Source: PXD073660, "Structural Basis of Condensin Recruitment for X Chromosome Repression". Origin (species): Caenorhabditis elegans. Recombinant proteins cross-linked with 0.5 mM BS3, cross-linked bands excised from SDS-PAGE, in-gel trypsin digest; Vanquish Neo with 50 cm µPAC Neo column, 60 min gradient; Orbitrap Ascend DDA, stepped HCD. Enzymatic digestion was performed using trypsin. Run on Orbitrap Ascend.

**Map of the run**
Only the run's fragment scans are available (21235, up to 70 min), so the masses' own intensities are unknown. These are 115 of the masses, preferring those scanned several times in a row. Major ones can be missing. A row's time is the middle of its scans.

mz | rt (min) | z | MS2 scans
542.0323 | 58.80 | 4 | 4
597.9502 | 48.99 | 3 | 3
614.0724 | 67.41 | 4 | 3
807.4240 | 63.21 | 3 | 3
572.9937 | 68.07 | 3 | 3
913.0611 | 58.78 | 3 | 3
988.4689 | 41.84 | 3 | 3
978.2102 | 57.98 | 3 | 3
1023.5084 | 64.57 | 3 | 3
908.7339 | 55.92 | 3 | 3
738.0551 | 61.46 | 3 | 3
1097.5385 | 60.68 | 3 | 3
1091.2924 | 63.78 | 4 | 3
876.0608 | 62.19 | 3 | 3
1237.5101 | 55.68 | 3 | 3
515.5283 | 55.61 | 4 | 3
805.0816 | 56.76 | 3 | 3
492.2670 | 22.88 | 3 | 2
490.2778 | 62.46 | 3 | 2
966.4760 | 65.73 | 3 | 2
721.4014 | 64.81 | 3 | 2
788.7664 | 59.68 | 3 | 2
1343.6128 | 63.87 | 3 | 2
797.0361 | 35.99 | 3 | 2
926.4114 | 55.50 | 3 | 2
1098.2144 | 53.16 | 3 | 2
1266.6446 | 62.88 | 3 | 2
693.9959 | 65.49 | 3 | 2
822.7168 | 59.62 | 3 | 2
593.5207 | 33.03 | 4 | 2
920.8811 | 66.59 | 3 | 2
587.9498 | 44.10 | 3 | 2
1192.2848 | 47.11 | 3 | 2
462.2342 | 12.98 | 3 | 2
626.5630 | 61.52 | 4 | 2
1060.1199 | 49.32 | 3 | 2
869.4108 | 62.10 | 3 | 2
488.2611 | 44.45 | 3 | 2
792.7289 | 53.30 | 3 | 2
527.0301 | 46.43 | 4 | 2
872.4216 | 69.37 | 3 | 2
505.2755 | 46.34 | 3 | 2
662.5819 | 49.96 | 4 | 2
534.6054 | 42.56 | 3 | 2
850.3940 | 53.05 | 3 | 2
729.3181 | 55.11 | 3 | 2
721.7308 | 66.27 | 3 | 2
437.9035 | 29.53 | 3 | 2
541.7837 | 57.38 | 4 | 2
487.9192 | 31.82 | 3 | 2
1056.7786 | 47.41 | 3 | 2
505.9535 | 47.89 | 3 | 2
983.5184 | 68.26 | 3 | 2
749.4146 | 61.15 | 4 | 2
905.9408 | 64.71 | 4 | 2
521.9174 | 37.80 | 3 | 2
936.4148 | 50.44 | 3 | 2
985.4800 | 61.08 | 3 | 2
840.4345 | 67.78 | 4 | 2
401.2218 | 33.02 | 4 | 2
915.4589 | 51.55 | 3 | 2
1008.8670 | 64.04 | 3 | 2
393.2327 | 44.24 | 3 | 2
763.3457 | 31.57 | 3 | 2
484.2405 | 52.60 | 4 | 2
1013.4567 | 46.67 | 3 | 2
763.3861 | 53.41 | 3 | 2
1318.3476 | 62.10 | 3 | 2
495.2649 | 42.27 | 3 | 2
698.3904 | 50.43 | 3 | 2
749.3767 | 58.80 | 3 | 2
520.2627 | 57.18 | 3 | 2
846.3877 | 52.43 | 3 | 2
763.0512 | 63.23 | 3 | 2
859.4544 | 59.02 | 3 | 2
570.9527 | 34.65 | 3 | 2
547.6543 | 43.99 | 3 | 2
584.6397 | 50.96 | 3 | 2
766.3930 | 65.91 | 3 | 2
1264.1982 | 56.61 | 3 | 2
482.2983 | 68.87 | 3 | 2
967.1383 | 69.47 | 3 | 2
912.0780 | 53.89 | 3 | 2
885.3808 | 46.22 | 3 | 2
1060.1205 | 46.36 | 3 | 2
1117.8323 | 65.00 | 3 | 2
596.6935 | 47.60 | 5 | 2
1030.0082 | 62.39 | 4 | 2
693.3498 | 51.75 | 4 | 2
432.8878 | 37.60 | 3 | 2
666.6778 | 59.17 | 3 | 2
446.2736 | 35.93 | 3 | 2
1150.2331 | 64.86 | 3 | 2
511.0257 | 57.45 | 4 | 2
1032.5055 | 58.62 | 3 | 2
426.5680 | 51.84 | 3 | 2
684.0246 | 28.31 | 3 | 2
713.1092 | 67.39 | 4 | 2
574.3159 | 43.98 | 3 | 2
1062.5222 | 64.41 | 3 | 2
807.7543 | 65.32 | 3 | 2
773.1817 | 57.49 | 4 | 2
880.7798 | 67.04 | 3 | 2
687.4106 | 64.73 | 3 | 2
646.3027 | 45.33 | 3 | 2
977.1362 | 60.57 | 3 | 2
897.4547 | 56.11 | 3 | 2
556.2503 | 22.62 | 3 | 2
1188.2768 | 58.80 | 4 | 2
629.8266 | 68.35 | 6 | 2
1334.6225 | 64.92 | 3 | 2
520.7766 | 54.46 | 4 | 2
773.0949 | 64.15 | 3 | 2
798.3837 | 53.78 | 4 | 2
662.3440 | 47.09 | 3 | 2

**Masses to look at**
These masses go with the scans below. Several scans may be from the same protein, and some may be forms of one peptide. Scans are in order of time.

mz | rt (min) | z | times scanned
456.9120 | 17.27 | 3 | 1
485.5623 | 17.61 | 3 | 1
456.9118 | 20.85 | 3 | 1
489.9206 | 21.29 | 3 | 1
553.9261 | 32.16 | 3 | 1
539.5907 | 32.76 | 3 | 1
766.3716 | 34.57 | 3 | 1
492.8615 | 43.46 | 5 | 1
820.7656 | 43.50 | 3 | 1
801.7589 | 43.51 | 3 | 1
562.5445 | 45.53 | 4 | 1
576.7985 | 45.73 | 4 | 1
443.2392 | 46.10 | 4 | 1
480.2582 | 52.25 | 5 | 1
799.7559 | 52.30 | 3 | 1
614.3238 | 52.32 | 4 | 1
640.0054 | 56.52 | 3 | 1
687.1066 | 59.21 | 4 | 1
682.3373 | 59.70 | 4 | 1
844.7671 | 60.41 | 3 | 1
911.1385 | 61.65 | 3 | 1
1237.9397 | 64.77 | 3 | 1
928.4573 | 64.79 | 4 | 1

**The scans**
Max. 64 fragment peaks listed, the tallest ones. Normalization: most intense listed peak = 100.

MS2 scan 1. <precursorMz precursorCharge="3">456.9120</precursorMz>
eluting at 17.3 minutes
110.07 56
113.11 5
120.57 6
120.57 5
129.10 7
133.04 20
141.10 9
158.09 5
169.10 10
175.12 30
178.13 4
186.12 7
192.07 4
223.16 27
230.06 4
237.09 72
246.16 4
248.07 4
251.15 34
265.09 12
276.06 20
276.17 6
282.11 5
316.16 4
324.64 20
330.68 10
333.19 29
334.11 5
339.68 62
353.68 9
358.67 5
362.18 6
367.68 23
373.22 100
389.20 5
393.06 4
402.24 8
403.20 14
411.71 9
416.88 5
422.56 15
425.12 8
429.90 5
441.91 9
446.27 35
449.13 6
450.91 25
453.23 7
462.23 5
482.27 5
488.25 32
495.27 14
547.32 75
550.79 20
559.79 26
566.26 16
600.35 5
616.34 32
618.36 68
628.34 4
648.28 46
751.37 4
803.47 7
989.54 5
What each peak is:
547.32 y5
618.36 y6
110.07 imm. H
446.27 y4
251.15 b2
616.34 y11(2+)
175.12 y1
333.19 y3
223.16 a2
559.79 y10(2+)
450.91 precursor-18(3+)
367.68 b6-17(2+)
550.79 y10-18(2+)
566.26 b5
403.20 b7-17(2+)
495.27 y9(2+)
411.71 b7(2+)
402.24 y7(2+)
803.47 y7
453.23 b8-18(2+)
362.18 b3-18
989.54 y9
462.23 b8(2+)
600.35 y6-18
158.09 y1-17
751.37 b6
246.16 y2
316.16 y3-17
Match: HLEGEK[+57.0215]ATLSAR, probability 90%
Source protein: Mitotic chromosome and X-chromosome-associated protein mix-1 (mix-1, Q09591)

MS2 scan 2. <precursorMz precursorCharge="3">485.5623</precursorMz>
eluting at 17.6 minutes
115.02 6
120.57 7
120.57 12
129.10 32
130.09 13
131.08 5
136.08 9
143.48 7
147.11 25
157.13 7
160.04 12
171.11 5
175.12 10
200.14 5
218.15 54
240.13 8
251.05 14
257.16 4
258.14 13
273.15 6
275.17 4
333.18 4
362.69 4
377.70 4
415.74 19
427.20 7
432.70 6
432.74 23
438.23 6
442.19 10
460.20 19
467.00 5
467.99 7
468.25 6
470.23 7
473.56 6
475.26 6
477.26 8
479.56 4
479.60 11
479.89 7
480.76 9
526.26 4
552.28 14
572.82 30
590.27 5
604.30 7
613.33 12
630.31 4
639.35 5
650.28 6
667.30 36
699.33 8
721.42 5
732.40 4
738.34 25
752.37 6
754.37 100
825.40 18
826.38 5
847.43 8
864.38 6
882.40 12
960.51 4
What each peak is:
667.30 y5
129.10 y1-18
738.34 y6
147.11 y1
460.20 b4
552.28 y4
130.09 y1-17
258.14 b2
882.40 y8
120.57 b2-18(2+)
442.19 b4-18
136.08 imm. Y
699.33 b7-18
240.13 b2-18
479.89 precursor-18(3+) 13C
864.38 y8-18
432.70 y8-18(2+)
650.28 y5-17
438.23 y3
590.27 y11-18(2+)
479.56 precursor-18(3+)
275.17 y2
630.31 b6
257.16 y2-18
Match: [+42.0106]-SKSDIGSADNYQK, probability 70%; else SK[+42.0106]SDIGSADNYQK, probability 15%
The site of the modification is ambiguous.
Source protein: Mitotic chromosome and X-chromosome-associated protein mix-1 (mix-1, Q09591)

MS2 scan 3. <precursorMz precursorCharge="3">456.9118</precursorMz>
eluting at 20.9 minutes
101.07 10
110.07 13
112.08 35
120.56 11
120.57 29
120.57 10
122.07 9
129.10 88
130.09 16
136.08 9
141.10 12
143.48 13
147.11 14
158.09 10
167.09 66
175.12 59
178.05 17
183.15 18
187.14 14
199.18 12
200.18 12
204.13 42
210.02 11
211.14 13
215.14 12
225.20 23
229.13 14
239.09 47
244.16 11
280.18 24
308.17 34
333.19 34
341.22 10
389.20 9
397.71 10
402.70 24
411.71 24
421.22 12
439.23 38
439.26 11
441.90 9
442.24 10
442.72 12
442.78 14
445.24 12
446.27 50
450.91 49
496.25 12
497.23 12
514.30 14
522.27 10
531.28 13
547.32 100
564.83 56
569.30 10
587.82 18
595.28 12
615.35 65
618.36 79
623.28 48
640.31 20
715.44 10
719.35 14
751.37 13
Same precursor as scan 1, but 4 min later. A modification may sit on another residue here, which would move the fragments between the two sites. Shared peaks include that scan's b6, b7(2+), y1, y3, y4, y5 and y6.
What each peak is:
547.32 y5
618.36 y6
167.09 a1
175.12 y1
446.27 y4
450.91 precursor-18(3+)
623.28 b5
333.19 y3
308.17 b2
411.71 b7(2+)
280.18 a2
402.70 b7-18(2+)
587.82 y11(2+)
229.13 y2-17
187.14 TL-28 internal
531.28 y10(2+)
751.37 b6
110.07 imm. H
215.14 TL internal
158.09 y1-17
522.27 y10-18(2+)
Match: H[+57.0215]LEGEKATLSAR, probability 70%; else [+57.0215]-HLEGEKATLSAR, probability 20%
The site of the modification is ambiguous.
Source protein: Mitotic chromosome and X-chromosome-associated protein mix-1 (mix-1, Q09591)

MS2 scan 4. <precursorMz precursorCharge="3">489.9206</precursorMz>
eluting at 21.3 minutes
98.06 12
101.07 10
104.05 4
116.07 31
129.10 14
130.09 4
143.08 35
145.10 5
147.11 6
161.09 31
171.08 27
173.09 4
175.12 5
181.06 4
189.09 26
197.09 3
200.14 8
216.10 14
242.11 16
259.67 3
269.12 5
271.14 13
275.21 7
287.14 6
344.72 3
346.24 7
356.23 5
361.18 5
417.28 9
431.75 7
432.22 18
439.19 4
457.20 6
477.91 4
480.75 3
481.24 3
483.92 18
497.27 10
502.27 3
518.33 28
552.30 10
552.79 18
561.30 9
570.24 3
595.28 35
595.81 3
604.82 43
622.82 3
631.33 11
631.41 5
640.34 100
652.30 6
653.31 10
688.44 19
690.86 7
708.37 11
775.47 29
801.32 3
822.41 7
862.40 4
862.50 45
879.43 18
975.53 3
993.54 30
What each peak is:
640.34 y13(2+)
862.50 y9
604.82 y12(2+)
143.08 AA internal
161.09 a2
993.54 y10
775.47 y8
518.33 y5
171.08 b2-18
189.09 b2
688.44 y7
483.92 precursor-18(3+)
552.79 y11-17(2+)
242.11 b3-18
216.10 SQ internal
129.10 y1-18
631.33 y13-18(2+)
101.07 imm. Q
497.27 y10(2+)
552.30 y11-18(2+)
417.28 y4
561.30 y11(2+)
200.14 AK internal
346.24 y3
431.75 y9(2+)
275.21 y2
690.86 y14(2+)
147.11 y1
287.14 ASQ internal
457.20 b5-18
145.10 TA-28 internal
269.12 ASQ-18 internal
631.41 y6
173.09 TA internal
130.09 y1-17
104.05 imm. M
344.72 y7(2+)
259.67 y5(2+)
975.53 y10-18
595.81 y12-18(2+)
Match: STASQMSSGITAAKK, probability 99%
Source protein: Mitotic chromosome and X-chromosome-associated protein mix-1 (mix-1, Q09591)

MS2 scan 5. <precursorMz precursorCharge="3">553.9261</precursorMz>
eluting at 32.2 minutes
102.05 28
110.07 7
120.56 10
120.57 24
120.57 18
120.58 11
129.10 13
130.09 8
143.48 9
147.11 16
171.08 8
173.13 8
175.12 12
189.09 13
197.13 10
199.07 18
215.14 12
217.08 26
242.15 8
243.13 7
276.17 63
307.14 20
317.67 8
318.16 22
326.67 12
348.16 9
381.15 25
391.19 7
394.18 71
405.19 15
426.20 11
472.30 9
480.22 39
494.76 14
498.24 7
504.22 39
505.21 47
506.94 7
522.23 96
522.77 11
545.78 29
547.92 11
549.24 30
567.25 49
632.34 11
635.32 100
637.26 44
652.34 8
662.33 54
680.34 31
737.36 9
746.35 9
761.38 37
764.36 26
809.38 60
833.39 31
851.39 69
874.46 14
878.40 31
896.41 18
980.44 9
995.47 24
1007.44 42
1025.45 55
What each peak is:
635.32 y5
522.23 y4
394.18 y3
851.39 y7
809.38 b7
1025.45 b9
662.33 b6-18
567.25 b5
505.21 y4-17
1007.44 b9-18
480.22 b4
504.22 y4-18
878.40 b8-18
680.34 b6
549.24 b5-18
102.05 imm. E
764.36 y6
217.08 ES internal
381.15 b3
318.16 y5(2+)
307.14 y2
199.07 ES-18 internal
896.41 b8
147.11 y1
405.19 b7(2+)
189.09 ES-28 internal
129.10 y1-18
215.14 IE-28 internal
547.92 precursor-18(3+)
426.20 y7(2+)
746.35 y6-18
980.44 y8
242.15 IQ internal
130.09 y1-17
652.34 a6
243.13 IE internal
110.07 imm. H
Match: GEH[+57.0215]VSIESEIQSC[+57.0215]K, probability 50%; else GE[+57.0215]HVSIESEIQSC[+57.0215]K, probability 15%; else [+57.0215]-GEHVSIESEIQSC[+57.0215]K, probability 5%
The site of the modification is ambiguous.
Source protein: Mitotic chromosome and X-chromosome-associated protein mix-1 (mix-1, Q09591), if the peptide is right

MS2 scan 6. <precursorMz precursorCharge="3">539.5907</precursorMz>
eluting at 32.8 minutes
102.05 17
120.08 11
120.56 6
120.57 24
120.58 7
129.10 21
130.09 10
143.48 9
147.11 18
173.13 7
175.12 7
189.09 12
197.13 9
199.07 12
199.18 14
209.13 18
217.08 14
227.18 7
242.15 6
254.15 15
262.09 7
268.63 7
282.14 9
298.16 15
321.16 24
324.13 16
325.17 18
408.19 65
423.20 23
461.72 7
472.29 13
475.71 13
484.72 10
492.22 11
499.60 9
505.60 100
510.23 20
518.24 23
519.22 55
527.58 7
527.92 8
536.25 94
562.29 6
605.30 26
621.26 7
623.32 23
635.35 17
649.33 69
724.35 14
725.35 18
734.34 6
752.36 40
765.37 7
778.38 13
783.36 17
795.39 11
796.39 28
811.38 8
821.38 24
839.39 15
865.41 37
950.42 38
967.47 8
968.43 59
What each peak is:
536.25 y4
649.33 y5
408.19 y3
968.43 b9
519.22 y4-17
752.36 b7
950.42 b9-18
865.41 y7
605.30 b6-18
821.38 b8-18
321.16 y2
518.24 y4-18
423.20 b4
623.32 b6
129.10 y1-18
510.23 b5
147.11 y1
325.17 y5(2+)
102.05 imm. E
324.13 b3
839.39 b8
217.08 ES internal
475.71 b9-18(2+)
778.38 y6
189.09 ES-28 internal
199.07 ES-18 internal
492.22 b5-18
484.72 b9(2+)
130.09 y1-17
268.63 y4(2+)
262.09 SC[+71.0371] internal
734.34 b7-18
242.15 IQ internal
Match: GEHVSIESEIQSC[+71.0371]K, probability 90%
Source protein: Mitotic chromosome and X-chromosome-associated protein mix-1 (mix-1, Q09591)

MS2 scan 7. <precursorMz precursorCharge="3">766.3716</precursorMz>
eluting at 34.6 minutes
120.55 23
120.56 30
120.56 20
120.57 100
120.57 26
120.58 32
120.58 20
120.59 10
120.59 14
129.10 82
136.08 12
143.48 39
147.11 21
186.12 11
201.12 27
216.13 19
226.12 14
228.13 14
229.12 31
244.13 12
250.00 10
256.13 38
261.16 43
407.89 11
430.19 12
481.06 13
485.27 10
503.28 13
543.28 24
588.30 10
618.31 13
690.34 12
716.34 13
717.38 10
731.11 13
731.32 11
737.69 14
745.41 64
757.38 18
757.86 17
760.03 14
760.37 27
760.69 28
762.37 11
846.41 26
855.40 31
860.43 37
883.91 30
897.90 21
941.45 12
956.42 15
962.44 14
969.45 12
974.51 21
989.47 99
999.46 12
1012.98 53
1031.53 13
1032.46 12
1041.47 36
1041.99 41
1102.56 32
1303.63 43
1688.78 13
What each peak is:
129.10 y1-18
1012.98 y18(2+)
261.16 y2
256.13 b2-17
1102.56 y9
855.40 y15(2+)
760.69 precursor-17(3+)
760.37 precursor-18(3+)
846.41 y7
543.28 y9-17(2+)
974.51 y8
897.90 b16(2+)
147.11 y1
962.44 b17(2+)
503.28 y4
618.31 y5
1032.46 b10
969.45 y17(2+)
244.13 y2-17
136.08 imm. Y
690.34 y11(2+)
588.30 b5
485.27 y4-18
717.38 y6
Match: SK[+57.0215]SDIGSADNYQKEVDEINK, probability 30%; else SKSDIGSAD[+57.0215]NYQKEVDEINK, probability 25%; else [+57.0215]-SKSDIGSADNYQKEVDEINK, probability 10%; else SKSD[+57.0215]IGSADNYQKEVDEINK, probability 5%
The site of the modification is ambiguous.
Source protein: Mitotic chromosome and X-chromosome-associated protein mix-1 (mix-1, Q09591), if the peptide is right

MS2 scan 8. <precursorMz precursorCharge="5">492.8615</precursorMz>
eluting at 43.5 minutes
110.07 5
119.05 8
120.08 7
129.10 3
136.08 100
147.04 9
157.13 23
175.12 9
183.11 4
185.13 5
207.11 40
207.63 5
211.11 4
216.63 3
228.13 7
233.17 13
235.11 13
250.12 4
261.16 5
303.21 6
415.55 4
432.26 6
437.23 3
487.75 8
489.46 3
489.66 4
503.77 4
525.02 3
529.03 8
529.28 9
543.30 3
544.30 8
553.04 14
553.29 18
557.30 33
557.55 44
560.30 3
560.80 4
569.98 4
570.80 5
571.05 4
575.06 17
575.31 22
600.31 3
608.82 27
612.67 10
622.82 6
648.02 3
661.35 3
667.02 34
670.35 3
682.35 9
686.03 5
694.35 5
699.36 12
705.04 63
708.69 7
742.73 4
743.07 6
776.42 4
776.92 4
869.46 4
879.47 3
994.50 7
What each peak is:
136.08 imm. Y
705.04 y16(3+)
207.11 a2
667.02 y15(3+)
157.13 AL-28 internal
235.11 b2
612.67 y14(3+)
175.12 y1
120.08 imm. F
228.13 LN internal
994.50 y7
303.21 y2
743.07 y17(3+) 13C
622.82 y9(2+)
432.26 y3
207.63 y3-18(2+)
694.35 y5
185.13 AL internal
110.07 imm. H
569.98 y13(3+)
489.66 precursor-17(5+) 13C
776.92 y12(2+) 13C
415.55 y9(3+)
742.73 y17(3+)
776.42 y12(2+)
489.46 precursor-17(5+)
670.35 y10-18(2+)
879.47 y6
600.31 b10-17(2+)
216.63 y3(2+)
Match: YALNYQRPPLHIDK[+57.0215]FDEKR, probability 70%
Source protein: Mitotic chromosome and X-chromosome-associated protein mix-1 (mix-1, Q09591), if the peptide is right

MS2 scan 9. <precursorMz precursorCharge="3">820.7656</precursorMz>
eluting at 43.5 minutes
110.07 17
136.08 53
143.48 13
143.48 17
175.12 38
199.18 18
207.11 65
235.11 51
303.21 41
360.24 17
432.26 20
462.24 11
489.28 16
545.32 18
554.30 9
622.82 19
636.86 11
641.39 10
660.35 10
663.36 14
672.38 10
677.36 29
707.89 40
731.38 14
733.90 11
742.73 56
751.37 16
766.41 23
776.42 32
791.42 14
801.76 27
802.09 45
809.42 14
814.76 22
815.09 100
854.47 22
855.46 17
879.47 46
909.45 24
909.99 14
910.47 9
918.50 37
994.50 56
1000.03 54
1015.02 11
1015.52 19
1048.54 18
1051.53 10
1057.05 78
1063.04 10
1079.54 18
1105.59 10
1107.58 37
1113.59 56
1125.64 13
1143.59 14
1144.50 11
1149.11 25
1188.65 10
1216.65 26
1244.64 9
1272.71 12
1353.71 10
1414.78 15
What each peak is:
815.09 precursor-17(3+)
1057.05 y16(2+)
207.11 a2
742.73 y17(3+)
1113.59 y17(2+)
994.50 y7
1000.03 y15(2+)
136.08 imm. Y
235.11 b2
879.47 y6
303.21 y2
175.12 y1
1107.58 y8
918.50 y14(2+)
776.42 y12(2+)
677.36 b11(2+)
1216.65 b10
1149.11 y18(2+)
909.45 b7
766.41 y18(3+)
854.47 y13(2+)
814.76 precursor-18(3+)
432.26 y3
622.82 y9(2+)
1015.52 b16(2+) 13C
1079.54 b17(2+)
1048.54 y16-17(2+)
855.46 b14(2+)
110.07 imm. H
751.37 y5
1143.59 b18(2+)
909.99 y14-17(2+)
791.42 b13(2+)
733.90 b12(2+)
462.24 b4
1015.02 b16(2+)
1188.65 a10
1353.71 b11
554.30 y8(2+)
1244.64 y9
Match: YALNYQRPPLHIDKFD[+57.0215]EKR, probability 45%; else YALNYQRPPLHIDKFDEK[+57.0215]R, probability 15%; else YALNYQRPPLHIDKFDE[+57.0215]KR, probability 10%
The site of the modification is ambiguous.
Source protein: Mitotic chromosome and X-chromosome-associated protein mix-1 (mix-1, Q09591), if the peptide is right

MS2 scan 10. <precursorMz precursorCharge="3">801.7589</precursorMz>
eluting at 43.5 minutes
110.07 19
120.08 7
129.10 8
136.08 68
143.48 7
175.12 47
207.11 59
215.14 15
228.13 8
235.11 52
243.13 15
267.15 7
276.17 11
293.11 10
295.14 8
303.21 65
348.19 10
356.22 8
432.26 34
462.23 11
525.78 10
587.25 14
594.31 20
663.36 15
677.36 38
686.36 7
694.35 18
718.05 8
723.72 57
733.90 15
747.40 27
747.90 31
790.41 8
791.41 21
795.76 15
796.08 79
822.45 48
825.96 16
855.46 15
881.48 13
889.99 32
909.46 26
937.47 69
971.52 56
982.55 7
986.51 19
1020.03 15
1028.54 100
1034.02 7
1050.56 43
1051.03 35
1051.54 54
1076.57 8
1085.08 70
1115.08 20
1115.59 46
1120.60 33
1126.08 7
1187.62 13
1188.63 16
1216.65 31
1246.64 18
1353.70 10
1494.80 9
What each peak is:
1028.54 y16(2+)
796.08 precursor-17(3+)
1085.08 y17(2+)
937.47 y7
136.08 imm. Y
303.21 y2
207.11 a2
723.72 y17(3+)
971.52 y15(2+)
235.11 b2
822.45 y6
175.12 y1
1050.56 y8
677.36 b11(2+)
1051.03 b17(2+)
432.26 y3
1120.60 y18(2+)
889.99 y14(2+)
747.90 y12(2+)
1216.65 b10
747.40 y18(3+)
909.46 b7
791.41 b13(2+)
594.31 y9(2+)
1115.08 b18(2+)
110.07 imm. H
986.51 b16(2+)
694.35 y5
825.96 y13(2+)
795.76 precursor-18(3+)
1020.03 y16-17(2+)
733.90 b12(2+)
855.46 b14(2+)
1187.62 y9
881.48 y14-17(2+)
462.23 b4
348.19 b3
1353.70 b11
525.78 y8(2+)
1494.80 y12
1076.57 y17-17(2+)
228.13 LN internal
120.08 imm. F
Match: YALNYQRPPLHIDKFDEKR, probability 99%
Source protein: Mitotic chromosome and X-chromosome-associated protein mix-1 (mix-1, Q09591)

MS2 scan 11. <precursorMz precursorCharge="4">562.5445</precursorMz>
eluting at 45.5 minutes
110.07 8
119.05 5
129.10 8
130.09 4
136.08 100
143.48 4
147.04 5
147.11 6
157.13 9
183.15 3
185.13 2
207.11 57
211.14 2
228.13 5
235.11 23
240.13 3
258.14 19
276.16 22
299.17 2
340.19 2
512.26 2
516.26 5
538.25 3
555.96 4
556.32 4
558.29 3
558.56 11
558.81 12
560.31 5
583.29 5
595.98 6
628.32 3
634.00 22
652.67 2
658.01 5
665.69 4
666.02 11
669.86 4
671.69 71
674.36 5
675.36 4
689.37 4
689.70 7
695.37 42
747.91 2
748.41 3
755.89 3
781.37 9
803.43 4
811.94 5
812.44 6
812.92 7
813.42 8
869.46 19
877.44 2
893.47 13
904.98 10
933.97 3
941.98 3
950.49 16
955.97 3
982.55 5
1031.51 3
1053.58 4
Relative to scan 10, this peptide measures about 156.11 Da lighter. Shared peaks include scan 10's b2. Shifted by that mass: scan 10's y2 to 147.11 (y1 here), y3 to 276.16 (y2 here), y5 to 538.25 (y4 here), y7 to 781.37 (y6 here), y9 to 1031.51 (y8 here).
What each peak is:
136.08 imm. Y
671.69 y16(3+)
207.11 a2
695.37 y17(3+)
235.11 b2
276.16 y2
634.00 y15(3+)
258.14 y2-18
950.49 y15(2+)
893.47 y14(2+)
157.13 AL-28 internal
781.37 y6
129.10 y1-18
110.07 imm. H
147.11 y1
595.98 y14(3+)
812.44 y13(2+) 13C
228.13 LN internal
811.94 y13(2+)
658.01 b16(3+)
516.26 y8(2+)
130.09 y1-17
669.86 y11(2+)
803.43 y13-17(2+)
941.98 y15-17(2+)
558.29 precursor-17(4+)
1031.51 y8
748.41 y12(2+) 13C
183.15 PL-28 internal
538.25 y4
747.91 y12(2+)
211.14 PL internal
299.17 ALN internal
185.13 AL internal
Match: YALNYQRPPLHIDKFDEK, probability 99%
Source protein: Mitotic chromosome and X-chromosome-associated protein mix-1 (mix-1, Q09591)

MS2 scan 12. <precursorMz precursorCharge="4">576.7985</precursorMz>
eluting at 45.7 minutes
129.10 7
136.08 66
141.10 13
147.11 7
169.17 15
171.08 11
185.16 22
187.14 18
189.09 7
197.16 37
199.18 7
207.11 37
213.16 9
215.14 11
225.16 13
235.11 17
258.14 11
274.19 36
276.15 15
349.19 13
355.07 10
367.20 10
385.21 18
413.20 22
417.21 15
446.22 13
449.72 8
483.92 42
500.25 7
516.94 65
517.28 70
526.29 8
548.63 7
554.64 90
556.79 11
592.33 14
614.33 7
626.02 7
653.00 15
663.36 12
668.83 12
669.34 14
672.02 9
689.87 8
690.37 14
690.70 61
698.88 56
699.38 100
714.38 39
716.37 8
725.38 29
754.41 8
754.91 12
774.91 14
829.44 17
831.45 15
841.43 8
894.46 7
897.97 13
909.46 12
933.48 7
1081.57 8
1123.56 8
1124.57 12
What each peak is:
136.08 imm. Y
690.70 y16(3+)
714.38 y17(3+)
207.11 a2
235.11 b2
653.00 y15(3+)
276.15 y2
831.45 y13-18(2+)
446.22 b7-18(2+)
909.46 b7
258.14 y2-18
894.46 y7
147.11 y1
129.10 y1-18
Match: YALNYQRPPLH[+57.0215]IDKFDEK, probability 30%
Source protein: Mitotic chromosome and X-chromosome-associated protein mix-1 (mix-1, Q09591), if the peptide is right

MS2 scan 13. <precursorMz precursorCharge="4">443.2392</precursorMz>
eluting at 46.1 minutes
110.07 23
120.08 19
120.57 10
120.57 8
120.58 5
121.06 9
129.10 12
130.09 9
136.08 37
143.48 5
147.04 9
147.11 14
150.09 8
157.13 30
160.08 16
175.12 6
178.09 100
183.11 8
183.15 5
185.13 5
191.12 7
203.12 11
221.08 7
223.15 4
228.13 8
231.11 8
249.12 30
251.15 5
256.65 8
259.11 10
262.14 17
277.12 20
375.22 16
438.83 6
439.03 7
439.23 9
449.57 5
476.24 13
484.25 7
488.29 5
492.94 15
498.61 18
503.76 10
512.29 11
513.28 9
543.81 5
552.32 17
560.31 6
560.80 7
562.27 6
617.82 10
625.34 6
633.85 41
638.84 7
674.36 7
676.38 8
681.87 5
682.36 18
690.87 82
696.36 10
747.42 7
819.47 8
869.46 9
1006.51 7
What each peak is:
178.09 a1
690.87 y11(2+)
633.85 y10(2+)
136.08 imm. Y
157.13 AL-28 internal
249.12 a2
110.07 imm. H
277.12 b2
498.61 y12(3+)
682.36 y11-17(2+)
262.14 y2
552.32 y9(2+)
375.22 y3
147.11 y1
476.24 b7(2+)
129.10 y1-18
512.29 y4
259.11 b2-18
130.09 y1-17
256.65 y4(2+)
819.47 y7
228.13 LN internal
747.42 y12(2+)
562.27 NYQR internal
625.34 y10-17(2+)
251.15 LH internal
185.13 AL internal
681.87 y11-18(2+)
488.29 y8(2+)
543.81 y9-17(2+)
223.15 LH-28 internal
Match: [+42.0106]-YALNYQRPPLHIDK, probability 55%
Source protein: Mitotic chromosome and X-chromosome-associated protein mix-1 (mix-1, Q09591), if the peptide is right

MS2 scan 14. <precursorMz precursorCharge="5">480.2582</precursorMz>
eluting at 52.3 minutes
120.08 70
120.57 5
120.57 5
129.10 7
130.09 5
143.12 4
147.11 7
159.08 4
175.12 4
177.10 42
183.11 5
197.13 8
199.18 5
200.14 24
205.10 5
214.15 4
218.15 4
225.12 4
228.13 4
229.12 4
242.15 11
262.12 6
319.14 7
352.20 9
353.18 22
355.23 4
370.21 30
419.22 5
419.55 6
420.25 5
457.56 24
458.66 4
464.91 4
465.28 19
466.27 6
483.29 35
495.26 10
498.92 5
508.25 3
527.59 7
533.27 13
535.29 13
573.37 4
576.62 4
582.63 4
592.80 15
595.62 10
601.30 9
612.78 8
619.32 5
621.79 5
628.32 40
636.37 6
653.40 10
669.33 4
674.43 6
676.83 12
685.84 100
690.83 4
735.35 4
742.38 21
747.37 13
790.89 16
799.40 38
What each peak is:
685.84 y12(2+)
120.08 imm. F
177.10 GF-28 internal
628.32 y11(2+)
799.40 y14(2+)
483.29 b4
370.21 b3
200.14 y2-18
457.56 y12(3+)
353.18 b3-17
742.38 y13(2+)
465.28 b4-18
790.89 y14-17(2+)
592.80 y10(2+)
535.29 y9(2+)
533.27 y14(3+)
676.83 y12-18(2+)
242.15 b2
495.26 y13(3+)
653.40 b6
601.30 y16(3+)
352.20 b3-18
319.14 GFN internal
129.10 y1-18
147.11 y1
262.12 FN internal
636.37 b6-17
466.27 b4-17
419.55 y11(3+) 13C
205.10 GF internal
619.32 y11-18(2+)
419.22 y11(3+)
420.25 y7(2+)
130.09 y1-17
225.12 b2-17
218.15 y2
214.15 a2
228.13 NI internal
355.23 LQL internal
229.12 ID internal
Match: QLQLLGFNIDADTEKREHAAK, probability 99%
Source protein: Mitotic chromosome and X-chromosome-associated protein mix-1 (mix-1, Q09591)

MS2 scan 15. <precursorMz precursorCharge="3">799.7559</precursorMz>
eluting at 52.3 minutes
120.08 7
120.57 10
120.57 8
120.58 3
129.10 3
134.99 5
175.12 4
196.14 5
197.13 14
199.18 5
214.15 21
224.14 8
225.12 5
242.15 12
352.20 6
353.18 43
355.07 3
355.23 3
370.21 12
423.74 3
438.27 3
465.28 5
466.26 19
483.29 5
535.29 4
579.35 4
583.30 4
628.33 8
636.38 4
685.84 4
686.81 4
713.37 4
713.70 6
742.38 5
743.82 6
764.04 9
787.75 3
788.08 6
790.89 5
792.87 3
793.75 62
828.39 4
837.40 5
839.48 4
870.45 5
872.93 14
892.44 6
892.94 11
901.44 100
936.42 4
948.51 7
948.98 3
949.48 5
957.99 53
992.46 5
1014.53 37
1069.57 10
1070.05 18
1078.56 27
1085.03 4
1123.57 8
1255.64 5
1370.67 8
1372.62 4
The same neutral mass as scan 14, at another charge and at about the same time. The peaks in common include scan 14's b2, b3, b4, y9(2+), y11(2+), y12(2+) and y13(2+).
What each peak is:
901.44 y16(2+)
793.75 precursor-18(3+)
957.99 y17(2+)
353.18 b3-17
1014.53 y18(2+)
1078.56 y19(2+)
214.15 a2
466.26 b4-17
1070.05 y19-17(2+)
872.93 y15(2+)
370.21 b3
242.15 b2
892.94 y16-17(2+)
1069.57 y9
224.14 b2-18
628.33 y11(2+)
1370.67 y12
120.08 imm. F
892.44 y16-18(2+)
352.20 b3-18
1255.64 y11
742.38 y13(2+)
790.89 y14-17(2+)
465.28 b4-18
483.29 b4
225.12 b2-17
949.48 y17-18(2+) 13C
535.29 y9(2+)
579.35 b5-17
685.84 y12(2+)
839.48 y7
636.38 b6-17
948.98 y17-18(2+)
355.23 LQL internal
129.10 y1-18
Match: QLQLLGFNIDADTEKREHAAK, probability 99%
Source protein: Mitotic chromosome and X-chromosome-associated protein mix-1 (mix-1, Q09591)

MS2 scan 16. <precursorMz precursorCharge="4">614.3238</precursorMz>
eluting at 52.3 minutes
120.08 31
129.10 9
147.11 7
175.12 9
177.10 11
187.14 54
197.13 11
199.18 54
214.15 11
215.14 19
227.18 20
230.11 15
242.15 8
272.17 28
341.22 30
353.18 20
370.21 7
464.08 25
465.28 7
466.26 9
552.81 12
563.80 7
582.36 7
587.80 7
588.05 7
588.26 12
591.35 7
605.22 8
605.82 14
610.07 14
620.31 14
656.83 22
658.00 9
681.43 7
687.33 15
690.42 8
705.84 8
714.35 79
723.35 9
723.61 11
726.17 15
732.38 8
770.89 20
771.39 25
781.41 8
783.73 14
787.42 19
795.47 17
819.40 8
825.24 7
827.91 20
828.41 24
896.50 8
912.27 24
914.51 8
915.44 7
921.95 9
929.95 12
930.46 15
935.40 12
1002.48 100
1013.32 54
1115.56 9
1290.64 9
What each peak is:
714.35 y12(2+)
120.08 imm. F
771.39 y13(2+) 13C
828.41 y14(2+) 13C
656.83 y11(2+)
770.89 y13(2+)
353.18 b3-17
827.91 y14(2+)
930.46 y16(2+) 13C
620.31 y16(3+)
610.07 precursor-17(4+)
929.95 y16(2+)
214.15 a2
466.26 b4-17
129.10 y1-18
658.00 b17(3+)
896.50 y7
242.15 b2
819.40 y14-17(2+)
914.51 b8
705.84 y12-17(2+)
147.11 y1
563.80 y9(2+)
370.21 b3
465.28 b4-18
Match: QLQLLGFNIDADTEKREH[+57.0215]AAK, probability 25%; else QLQLLGFNIDADTEK[+57.0215]REHAAK, probability 25%; else QLQLLGFNIDADTEKRE[+57.0215]HAAK, probability 10%; else QLQLLGFNIDADTE[+57.0215]KREHAAK, probability 10%
The site of the modification is ambiguous.
Source protein: Mitotic chromosome and X-chromosome-associated protein mix-1 (mix-1, Q09591), if the peptide is right

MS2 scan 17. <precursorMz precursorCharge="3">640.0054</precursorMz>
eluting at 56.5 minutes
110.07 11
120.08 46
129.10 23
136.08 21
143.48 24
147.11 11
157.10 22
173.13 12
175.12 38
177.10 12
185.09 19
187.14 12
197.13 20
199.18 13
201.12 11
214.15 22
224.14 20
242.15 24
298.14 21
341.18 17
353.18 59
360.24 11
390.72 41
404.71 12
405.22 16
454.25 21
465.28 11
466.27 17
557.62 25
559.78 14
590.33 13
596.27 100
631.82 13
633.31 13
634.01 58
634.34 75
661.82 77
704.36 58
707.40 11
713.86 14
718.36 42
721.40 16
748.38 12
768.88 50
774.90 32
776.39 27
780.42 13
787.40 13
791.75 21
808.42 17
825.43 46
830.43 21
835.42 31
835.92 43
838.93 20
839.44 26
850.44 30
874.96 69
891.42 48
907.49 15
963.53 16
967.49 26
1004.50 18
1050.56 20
Against scan 15, the neutral mass is about 479.25 Da lighter. Recurring here: that scan's b2. Shifted by that mass, divided by the ion's charge: that scan's y7 to 360.24 (y2 here), y9 to 590.33 (y4 here), y11 to 776.39 (y6 here), y12 to 891.42 (y7 here), y15(2+) to 633.31 (y10(2+) here).
What each peak is:
661.82 y11(2+)
634.34 precursor-17(3+)
353.18 y5(2+)
634.01 precursor-18(3+)
891.42 y7
120.08 imm. F
718.36 y12(2+)
175.12 y1
774.90 y13(2+)
776.39 y6
839.44 y14(2+) 13C
242.15 b2
214.15 a2
830.43 y14-17(2+)
224.14 b2-18
838.93 y14(2+)
1004.50 y8
466.27 b4-17
559.78 y9(2+)
633.31 y10(2+)
590.33 y4
360.24 y2
465.28 b4-18
Match: QLQLLGFNIDADTEK[+57.0215]R, probability 85%
Source protein: Mitotic chromosome and X-chromosome-associated protein mix-1 (mix-1, Q09591)

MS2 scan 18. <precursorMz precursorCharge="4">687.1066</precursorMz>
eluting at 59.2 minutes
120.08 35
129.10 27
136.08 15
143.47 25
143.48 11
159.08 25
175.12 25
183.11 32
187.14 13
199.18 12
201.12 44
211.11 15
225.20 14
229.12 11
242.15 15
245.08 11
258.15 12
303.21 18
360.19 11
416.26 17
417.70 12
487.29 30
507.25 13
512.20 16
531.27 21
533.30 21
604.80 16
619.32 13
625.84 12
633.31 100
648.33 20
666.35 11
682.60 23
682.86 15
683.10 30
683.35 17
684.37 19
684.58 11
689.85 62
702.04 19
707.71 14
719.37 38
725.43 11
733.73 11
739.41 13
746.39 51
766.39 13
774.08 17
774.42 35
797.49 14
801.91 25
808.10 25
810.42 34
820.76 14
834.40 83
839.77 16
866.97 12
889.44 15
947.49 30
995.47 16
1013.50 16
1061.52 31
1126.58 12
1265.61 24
What each peak is:
633.31 y11(2+)
834.40 y7
689.85 y12(2+)
746.39 y13(2+)
201.12 a2
719.37 y6
120.08 imm. F
810.42 y14(2+)
1061.52 y9
683.10 precursor-17(4+) 13C
947.49 y8
801.91 y14-17(2+)
175.12 y1
1265.61 y11
682.60 precursor-18(4+)
531.27 y9(2+)
533.30 y4
648.33 y5
684.37 b11(2+)
303.21 y2
683.35 precursor-17(4+) 13C2
604.80 y10(2+)
1013.50 b8
512.20 b4-18
839.77 y21(3+)
995.47 b8-18
682.86 precursor-17(4+)
242.15 QL internal
211.11 b2-18
739.41 y19(3+)
507.25 b8(2+)
258.15 EK internal
866.97 y15(2+)
417.70 y7(2+)
1126.58 b9
360.19 y6(2+)
229.12 b2
Match: EVD[+57.0215]EINKQLQLLGFNIDADTEKR, probability 35%; else EVDE[+57.0215]INKQLQLLGFNIDADTEKR, probability 35%; else EVDEINK[+57.0215]QLQLLGFNIDADTEKR, probability 5%
The site of the modification is ambiguous.
Source protein: Mitotic chromosome and X-chromosome-associated protein mix-1 (mix-1, Q09591), if the peptide is right

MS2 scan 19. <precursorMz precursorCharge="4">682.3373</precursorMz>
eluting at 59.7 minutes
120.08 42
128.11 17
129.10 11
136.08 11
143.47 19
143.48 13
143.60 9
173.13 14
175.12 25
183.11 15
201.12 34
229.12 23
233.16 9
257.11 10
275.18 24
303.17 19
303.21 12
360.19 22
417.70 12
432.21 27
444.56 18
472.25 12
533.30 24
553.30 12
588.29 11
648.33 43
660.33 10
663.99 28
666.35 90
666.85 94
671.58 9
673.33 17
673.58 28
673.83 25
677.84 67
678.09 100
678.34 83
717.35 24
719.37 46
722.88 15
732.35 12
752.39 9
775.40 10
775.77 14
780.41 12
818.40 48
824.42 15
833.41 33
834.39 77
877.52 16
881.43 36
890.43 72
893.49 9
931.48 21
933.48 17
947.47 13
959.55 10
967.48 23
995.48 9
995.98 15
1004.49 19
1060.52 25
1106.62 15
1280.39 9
What each peak is:
678.09 precursor-17(4+)
678.34 precursor-17(4+) 13C
834.39 y7
890.43 b15(2+)
677.84 precursor-18(4+)
719.37 y6
648.33 y5
120.08 imm. F
881.43 b15-18(2+)
201.12 a2
833.41 b14(2+)
175.12 y1
533.30 y4
229.12 b2
360.19 y6(2+)
1004.49 b17(2+)
995.98 b17-17(2+)
947.47 y8
303.21 y2
417.70 y7(2+)
143.60 y2-17(2+)
995.48 b17-18(2+)
Match: EVDEINKQLQLLGFNIDADTEKR and a calcium ion in place of two protons (+37.947 Da), position not fixed by the fragments, probability 40%
Source protein: Mitotic chromosome and X-chromosome-associated protein mix-1 (mix-1, Q09591), if the peptide is right

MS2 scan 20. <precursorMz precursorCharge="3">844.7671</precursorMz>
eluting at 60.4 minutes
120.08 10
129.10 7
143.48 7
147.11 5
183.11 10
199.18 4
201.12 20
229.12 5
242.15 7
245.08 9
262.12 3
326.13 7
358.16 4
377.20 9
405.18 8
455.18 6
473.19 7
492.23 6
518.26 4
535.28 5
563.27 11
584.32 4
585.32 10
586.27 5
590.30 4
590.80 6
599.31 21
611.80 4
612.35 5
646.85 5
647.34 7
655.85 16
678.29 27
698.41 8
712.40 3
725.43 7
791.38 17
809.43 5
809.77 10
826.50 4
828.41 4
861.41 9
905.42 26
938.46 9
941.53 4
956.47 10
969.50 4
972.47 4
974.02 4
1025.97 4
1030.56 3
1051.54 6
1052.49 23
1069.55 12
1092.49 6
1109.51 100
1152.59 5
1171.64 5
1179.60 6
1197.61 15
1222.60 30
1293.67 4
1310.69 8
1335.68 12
What each peak is:
1109.51 y10
1222.60 y11
678.29 y6
905.42 y8
1052.49 y9
599.31 b10(2+)
201.12 a2
791.38 y7
655.85 b11(2+)
1197.61 b10
1335.68 y12
1069.55 b9
563.27 y5
956.47 b8
120.08 imm. F
245.08 DE internal
938.46 b8-18
377.20 y3
1310.69 b11
326.13 b3-18
473.19 b4
647.34 b11-17(2+)
242.15 QL internal
129.10 y1-18
1179.60 b10-18
1092.49 y10-17
455.18 b4-18
492.23 y4
590.80 b10-17(2+)
1051.54 b9-18
535.28 b9(2+)
1152.59 y20(2+)
646.85 b11-18(2+)
147.11 y1
229.12 b2
586.27 b5
828.41 b7
1293.67 b11-17
611.80 y11(2+)
358.16 DEI internal
974.02 y17(2+)
590.30 b10-18(2+)
712.40 b12(2+)
262.12 FN internal
1030.56 y18(2+)
Match: EVDEINKQLQLLGFNIDADTEK, probability 99%
Source protein: Mitotic chromosome and X-chromosome-associated protein mix-1 (mix-1, Q09591)

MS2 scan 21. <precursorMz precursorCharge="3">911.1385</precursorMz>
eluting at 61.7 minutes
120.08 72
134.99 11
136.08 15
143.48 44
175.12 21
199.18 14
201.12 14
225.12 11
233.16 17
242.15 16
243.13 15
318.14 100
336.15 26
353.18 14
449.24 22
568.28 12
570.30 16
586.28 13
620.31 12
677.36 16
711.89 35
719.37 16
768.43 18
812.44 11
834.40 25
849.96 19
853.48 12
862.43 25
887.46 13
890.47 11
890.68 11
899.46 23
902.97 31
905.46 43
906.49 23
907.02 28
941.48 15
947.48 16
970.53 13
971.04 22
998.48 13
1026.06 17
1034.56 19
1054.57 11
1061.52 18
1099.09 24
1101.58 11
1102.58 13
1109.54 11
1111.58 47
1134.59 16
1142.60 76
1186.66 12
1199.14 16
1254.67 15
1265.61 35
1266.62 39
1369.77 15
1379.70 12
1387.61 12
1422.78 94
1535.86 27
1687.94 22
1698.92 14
What each peak is:
120.08 imm. F
905.46 precursor-17(3+)
1266.62 y11 13C
1265.61 y11
834.40 y7
175.12 y1
1061.52 y9
947.48 y8
677.36 b11(2+)
719.37 y6
Match: [+43.0058]-EVDEINKQLQLLGFNIDADTEKR, probability 20%; else EVDEINK[+43.0058]QLQLLGFNIDADTEKR, probability 15%
The site of the modification is ambiguous.
Source protein: Mitotic chromosome and X-chromosome-associated protein mix-1 (mix-1, Q09591), if the peptide is right

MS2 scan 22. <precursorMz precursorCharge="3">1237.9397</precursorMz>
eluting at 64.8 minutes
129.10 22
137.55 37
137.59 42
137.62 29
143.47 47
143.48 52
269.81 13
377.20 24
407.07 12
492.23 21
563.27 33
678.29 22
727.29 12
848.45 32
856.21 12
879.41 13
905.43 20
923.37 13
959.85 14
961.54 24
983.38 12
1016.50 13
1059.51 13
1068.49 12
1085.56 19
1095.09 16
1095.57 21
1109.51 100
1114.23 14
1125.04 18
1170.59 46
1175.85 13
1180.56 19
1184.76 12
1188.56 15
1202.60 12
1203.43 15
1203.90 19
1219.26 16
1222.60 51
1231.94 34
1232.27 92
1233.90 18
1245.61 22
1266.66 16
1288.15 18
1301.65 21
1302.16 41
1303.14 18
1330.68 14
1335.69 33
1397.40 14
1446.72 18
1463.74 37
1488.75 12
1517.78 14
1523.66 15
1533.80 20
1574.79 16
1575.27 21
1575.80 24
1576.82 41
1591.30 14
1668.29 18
What each peak is:
1109.51 y10
1232.27 precursor-17(3+)
1222.60 y11
1170.59 y31(3+)
1302.16 b23(2+)
1576.82 y14
1463.74 y13
1231.94 precursor-18(3+)
563.27 y5
1335.69 y12
377.20 y3
678.29 y6
1245.61 b22(2+)
129.10 y1-18
1575.27 b28(2+)
492.23 y4
905.43 y8
1180.56 b21-17(2+)
1668.29 b30(2+)
1125.04 b20(2+)
1446.72 y13-17
1095.09 y19(2+)
1266.66 y22(2+)
1523.66 b14
1517.78 b27(2+)
1330.68 b24(2+)
1591.30 y27(2+)
923.37 b9
1059.51 b19-18(2+)
1068.49 b19(2+)
Match: SDIGSADNYQ[+0.9840]KEVDEINKQLQLLGFNIDADTEK, probability 40%; else SDIGSADNYQKEVDEIN[+0.9840]KQLQLLGFNIDADTEK, probability 35%; else SDIGSADN[+0.9840]YQKEVDEINKQLQLLGFNIDADTEK, probability 5%
The site of the modification is ambiguous.
Source protein: Mitotic chromosome and X-chromosome-associated protein mix-1 (mix-1, Q09591), if the peptide is right

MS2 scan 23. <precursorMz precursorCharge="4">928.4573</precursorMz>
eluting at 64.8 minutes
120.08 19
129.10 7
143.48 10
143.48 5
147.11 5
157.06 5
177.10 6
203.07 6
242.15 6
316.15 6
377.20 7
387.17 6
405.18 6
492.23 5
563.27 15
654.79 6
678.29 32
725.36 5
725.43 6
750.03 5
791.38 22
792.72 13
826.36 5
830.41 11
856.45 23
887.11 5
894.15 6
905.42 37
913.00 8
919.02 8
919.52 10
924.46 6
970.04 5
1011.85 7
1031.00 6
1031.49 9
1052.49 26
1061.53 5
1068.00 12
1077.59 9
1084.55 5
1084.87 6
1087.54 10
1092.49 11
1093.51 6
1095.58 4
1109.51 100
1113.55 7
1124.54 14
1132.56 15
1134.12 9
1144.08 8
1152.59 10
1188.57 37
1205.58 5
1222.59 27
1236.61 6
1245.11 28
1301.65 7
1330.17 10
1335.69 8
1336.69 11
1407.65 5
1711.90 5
Compared with scan 20, the neutral mass is about 1178.52 Da heavier. Shared peaks include that scan's y6, y7, y8, y9, y10, y11, y12 and y20(2+). Shifted by that mass, divided by the ion's charge: that scan's b2 to 1407.65 (b13 here), b9(2+) to 1124.54 (b20(2+) here), b10(2+) to 1188.57 (b21(2+) here), b11(2+) to 1245.11 (b22(2+) here), b12(2+) to 1301.65 (b23(2+) here).
What each peak is:
1109.51 y10
1188.57 b21(2+)
905.42 y8
678.29 y6
1245.11 b22(2+)
1222.59 y11
1052.49 y9
791.38 y7
120.08 imm. F
563.27 y5
1132.56 y30(3+)
1124.54 b20(2+)
792.72 b21(3+)
1068.00 b19(2+)
1092.49 y10-17
830.41 b22(3+)
1336.69 y12 13C
1152.59 y20(2+)
1330.17 b24(2+)
1144.08 y20-17(2+)
1335.69 y12
1113.55 y29(3+)
1011.85 b27(3+)
129.10 y1-18
1301.65 b23(2+)
377.20 y3
203.07 b2
242.15 QL internal
1236.61 b22-17(2+)
316.15 b3
654.79 b12(2+)
492.23 y4
1205.58 y11-17
750.03 b20(3+)
147.11 y1
826.36 b15(2+)
1407.65 b13
887.11 b24(3+)
1084.55 y28(3+)
Match: SDIGSADNYQKEVDEINKQLQLLGFNIDADTEK, probability 99%
Source protein: Mitotic chromosome and X-chromosome-associated protein mix-1 (mix-1, Q09591)

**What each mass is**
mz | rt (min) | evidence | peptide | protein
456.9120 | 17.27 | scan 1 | HLEGEK[+57.0215]ATLSAR | mix-1
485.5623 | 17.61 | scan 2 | [+42.0106]-SKSDIGSADNYQK (site uncertain) | mix-1
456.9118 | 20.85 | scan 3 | H[+57.0215]LEGEKATLSAR (site uncertain) | mix-1
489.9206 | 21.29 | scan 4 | STASQMSSGITAAKK | mix-1
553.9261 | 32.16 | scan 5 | GEH[+57.0215]VSIESEIQSC[+57.0215]K (uncertain) | mix-1, if the peptide is right
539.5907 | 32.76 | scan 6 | GEHVSIESEIQSC[+71.0371]K | mix-1
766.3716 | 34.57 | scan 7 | SK[+57.0215]SDIGSADNYQKEVDEINK (only a guess) | mix-1, if the peptide is right
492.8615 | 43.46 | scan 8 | YALNYQRPPLHIDK[+57.0215]FDEKR (uncertain) | mix-1, if the peptide is right
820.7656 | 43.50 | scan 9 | YALNYQRPPLHIDKFD[+57.0215]EKR (only a guess) | mix-1, if the peptide is right
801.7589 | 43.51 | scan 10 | YALNYQRPPLHIDKFDEKR | mix-1
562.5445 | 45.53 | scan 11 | YALNYQRPPLHIDKFDEK | mix-1
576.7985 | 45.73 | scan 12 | YALNYQRPPLH[+57.0215]IDKFDEK (only a guess) | mix-1, if the peptide is right
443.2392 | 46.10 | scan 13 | [+42.0106]-YALNYQRPPLHIDK (uncertain) | mix-1, if the peptide is right
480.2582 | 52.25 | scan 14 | QLQLLGFNIDADTEKREHAAK | mix-1
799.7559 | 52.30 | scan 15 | QLQLLGFNIDADTEKREHAAK | mix-1
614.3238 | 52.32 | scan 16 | QLQLLGFNIDADTEKREH[+57.0215]AAK (only a guess) | mix-1, if the peptide is right
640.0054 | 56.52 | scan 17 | QLQLLGFNIDADTEK[+57.0215]R | mix-1
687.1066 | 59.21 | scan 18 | EVD[+57.0215]EINKQLQLLGFNIDADTEKR (only a guess) | mix-1, if the peptide is right
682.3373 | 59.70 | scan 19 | EVDEINKQLQLLGFNIDADTEKR, carrying a calcium ion in place of two protons (+37.947 Da) at an undetermined site (only a guess) | mix-1, if the peptide is right
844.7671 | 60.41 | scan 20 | EVDEINKQLQLLGFNIDADTEK | mix-1
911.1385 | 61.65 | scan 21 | [+43.0058]-EVDEINKQLQLLGFNIDADTEKR (only a guess) | mix-1, if the peptide is right
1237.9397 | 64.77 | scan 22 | SDIGSADNYQ[+0.9840]KEVDEINKQLQLLGFNIDADTEK (only a guess) | mix-1, if the peptide is right
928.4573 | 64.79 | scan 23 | SDIGSADNYQKEVDEINKQLQLLGFNIDADTEK | mix-1

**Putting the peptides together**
- Scans 1, 2, 3, 4, 6, 10, 11, 14, 15, 17, 20 and 23: 10 peptides of Mitotic chromosome and X-chromosome-associated protein mix-1 (mix-1, Q09591). These scans cover residues 392-420, 431-483 and 507-525 of its 1244 residues. Scans 5, 7, 8, 9, 12, 13, 16, 18, 19, 21 and 22 may belong here too.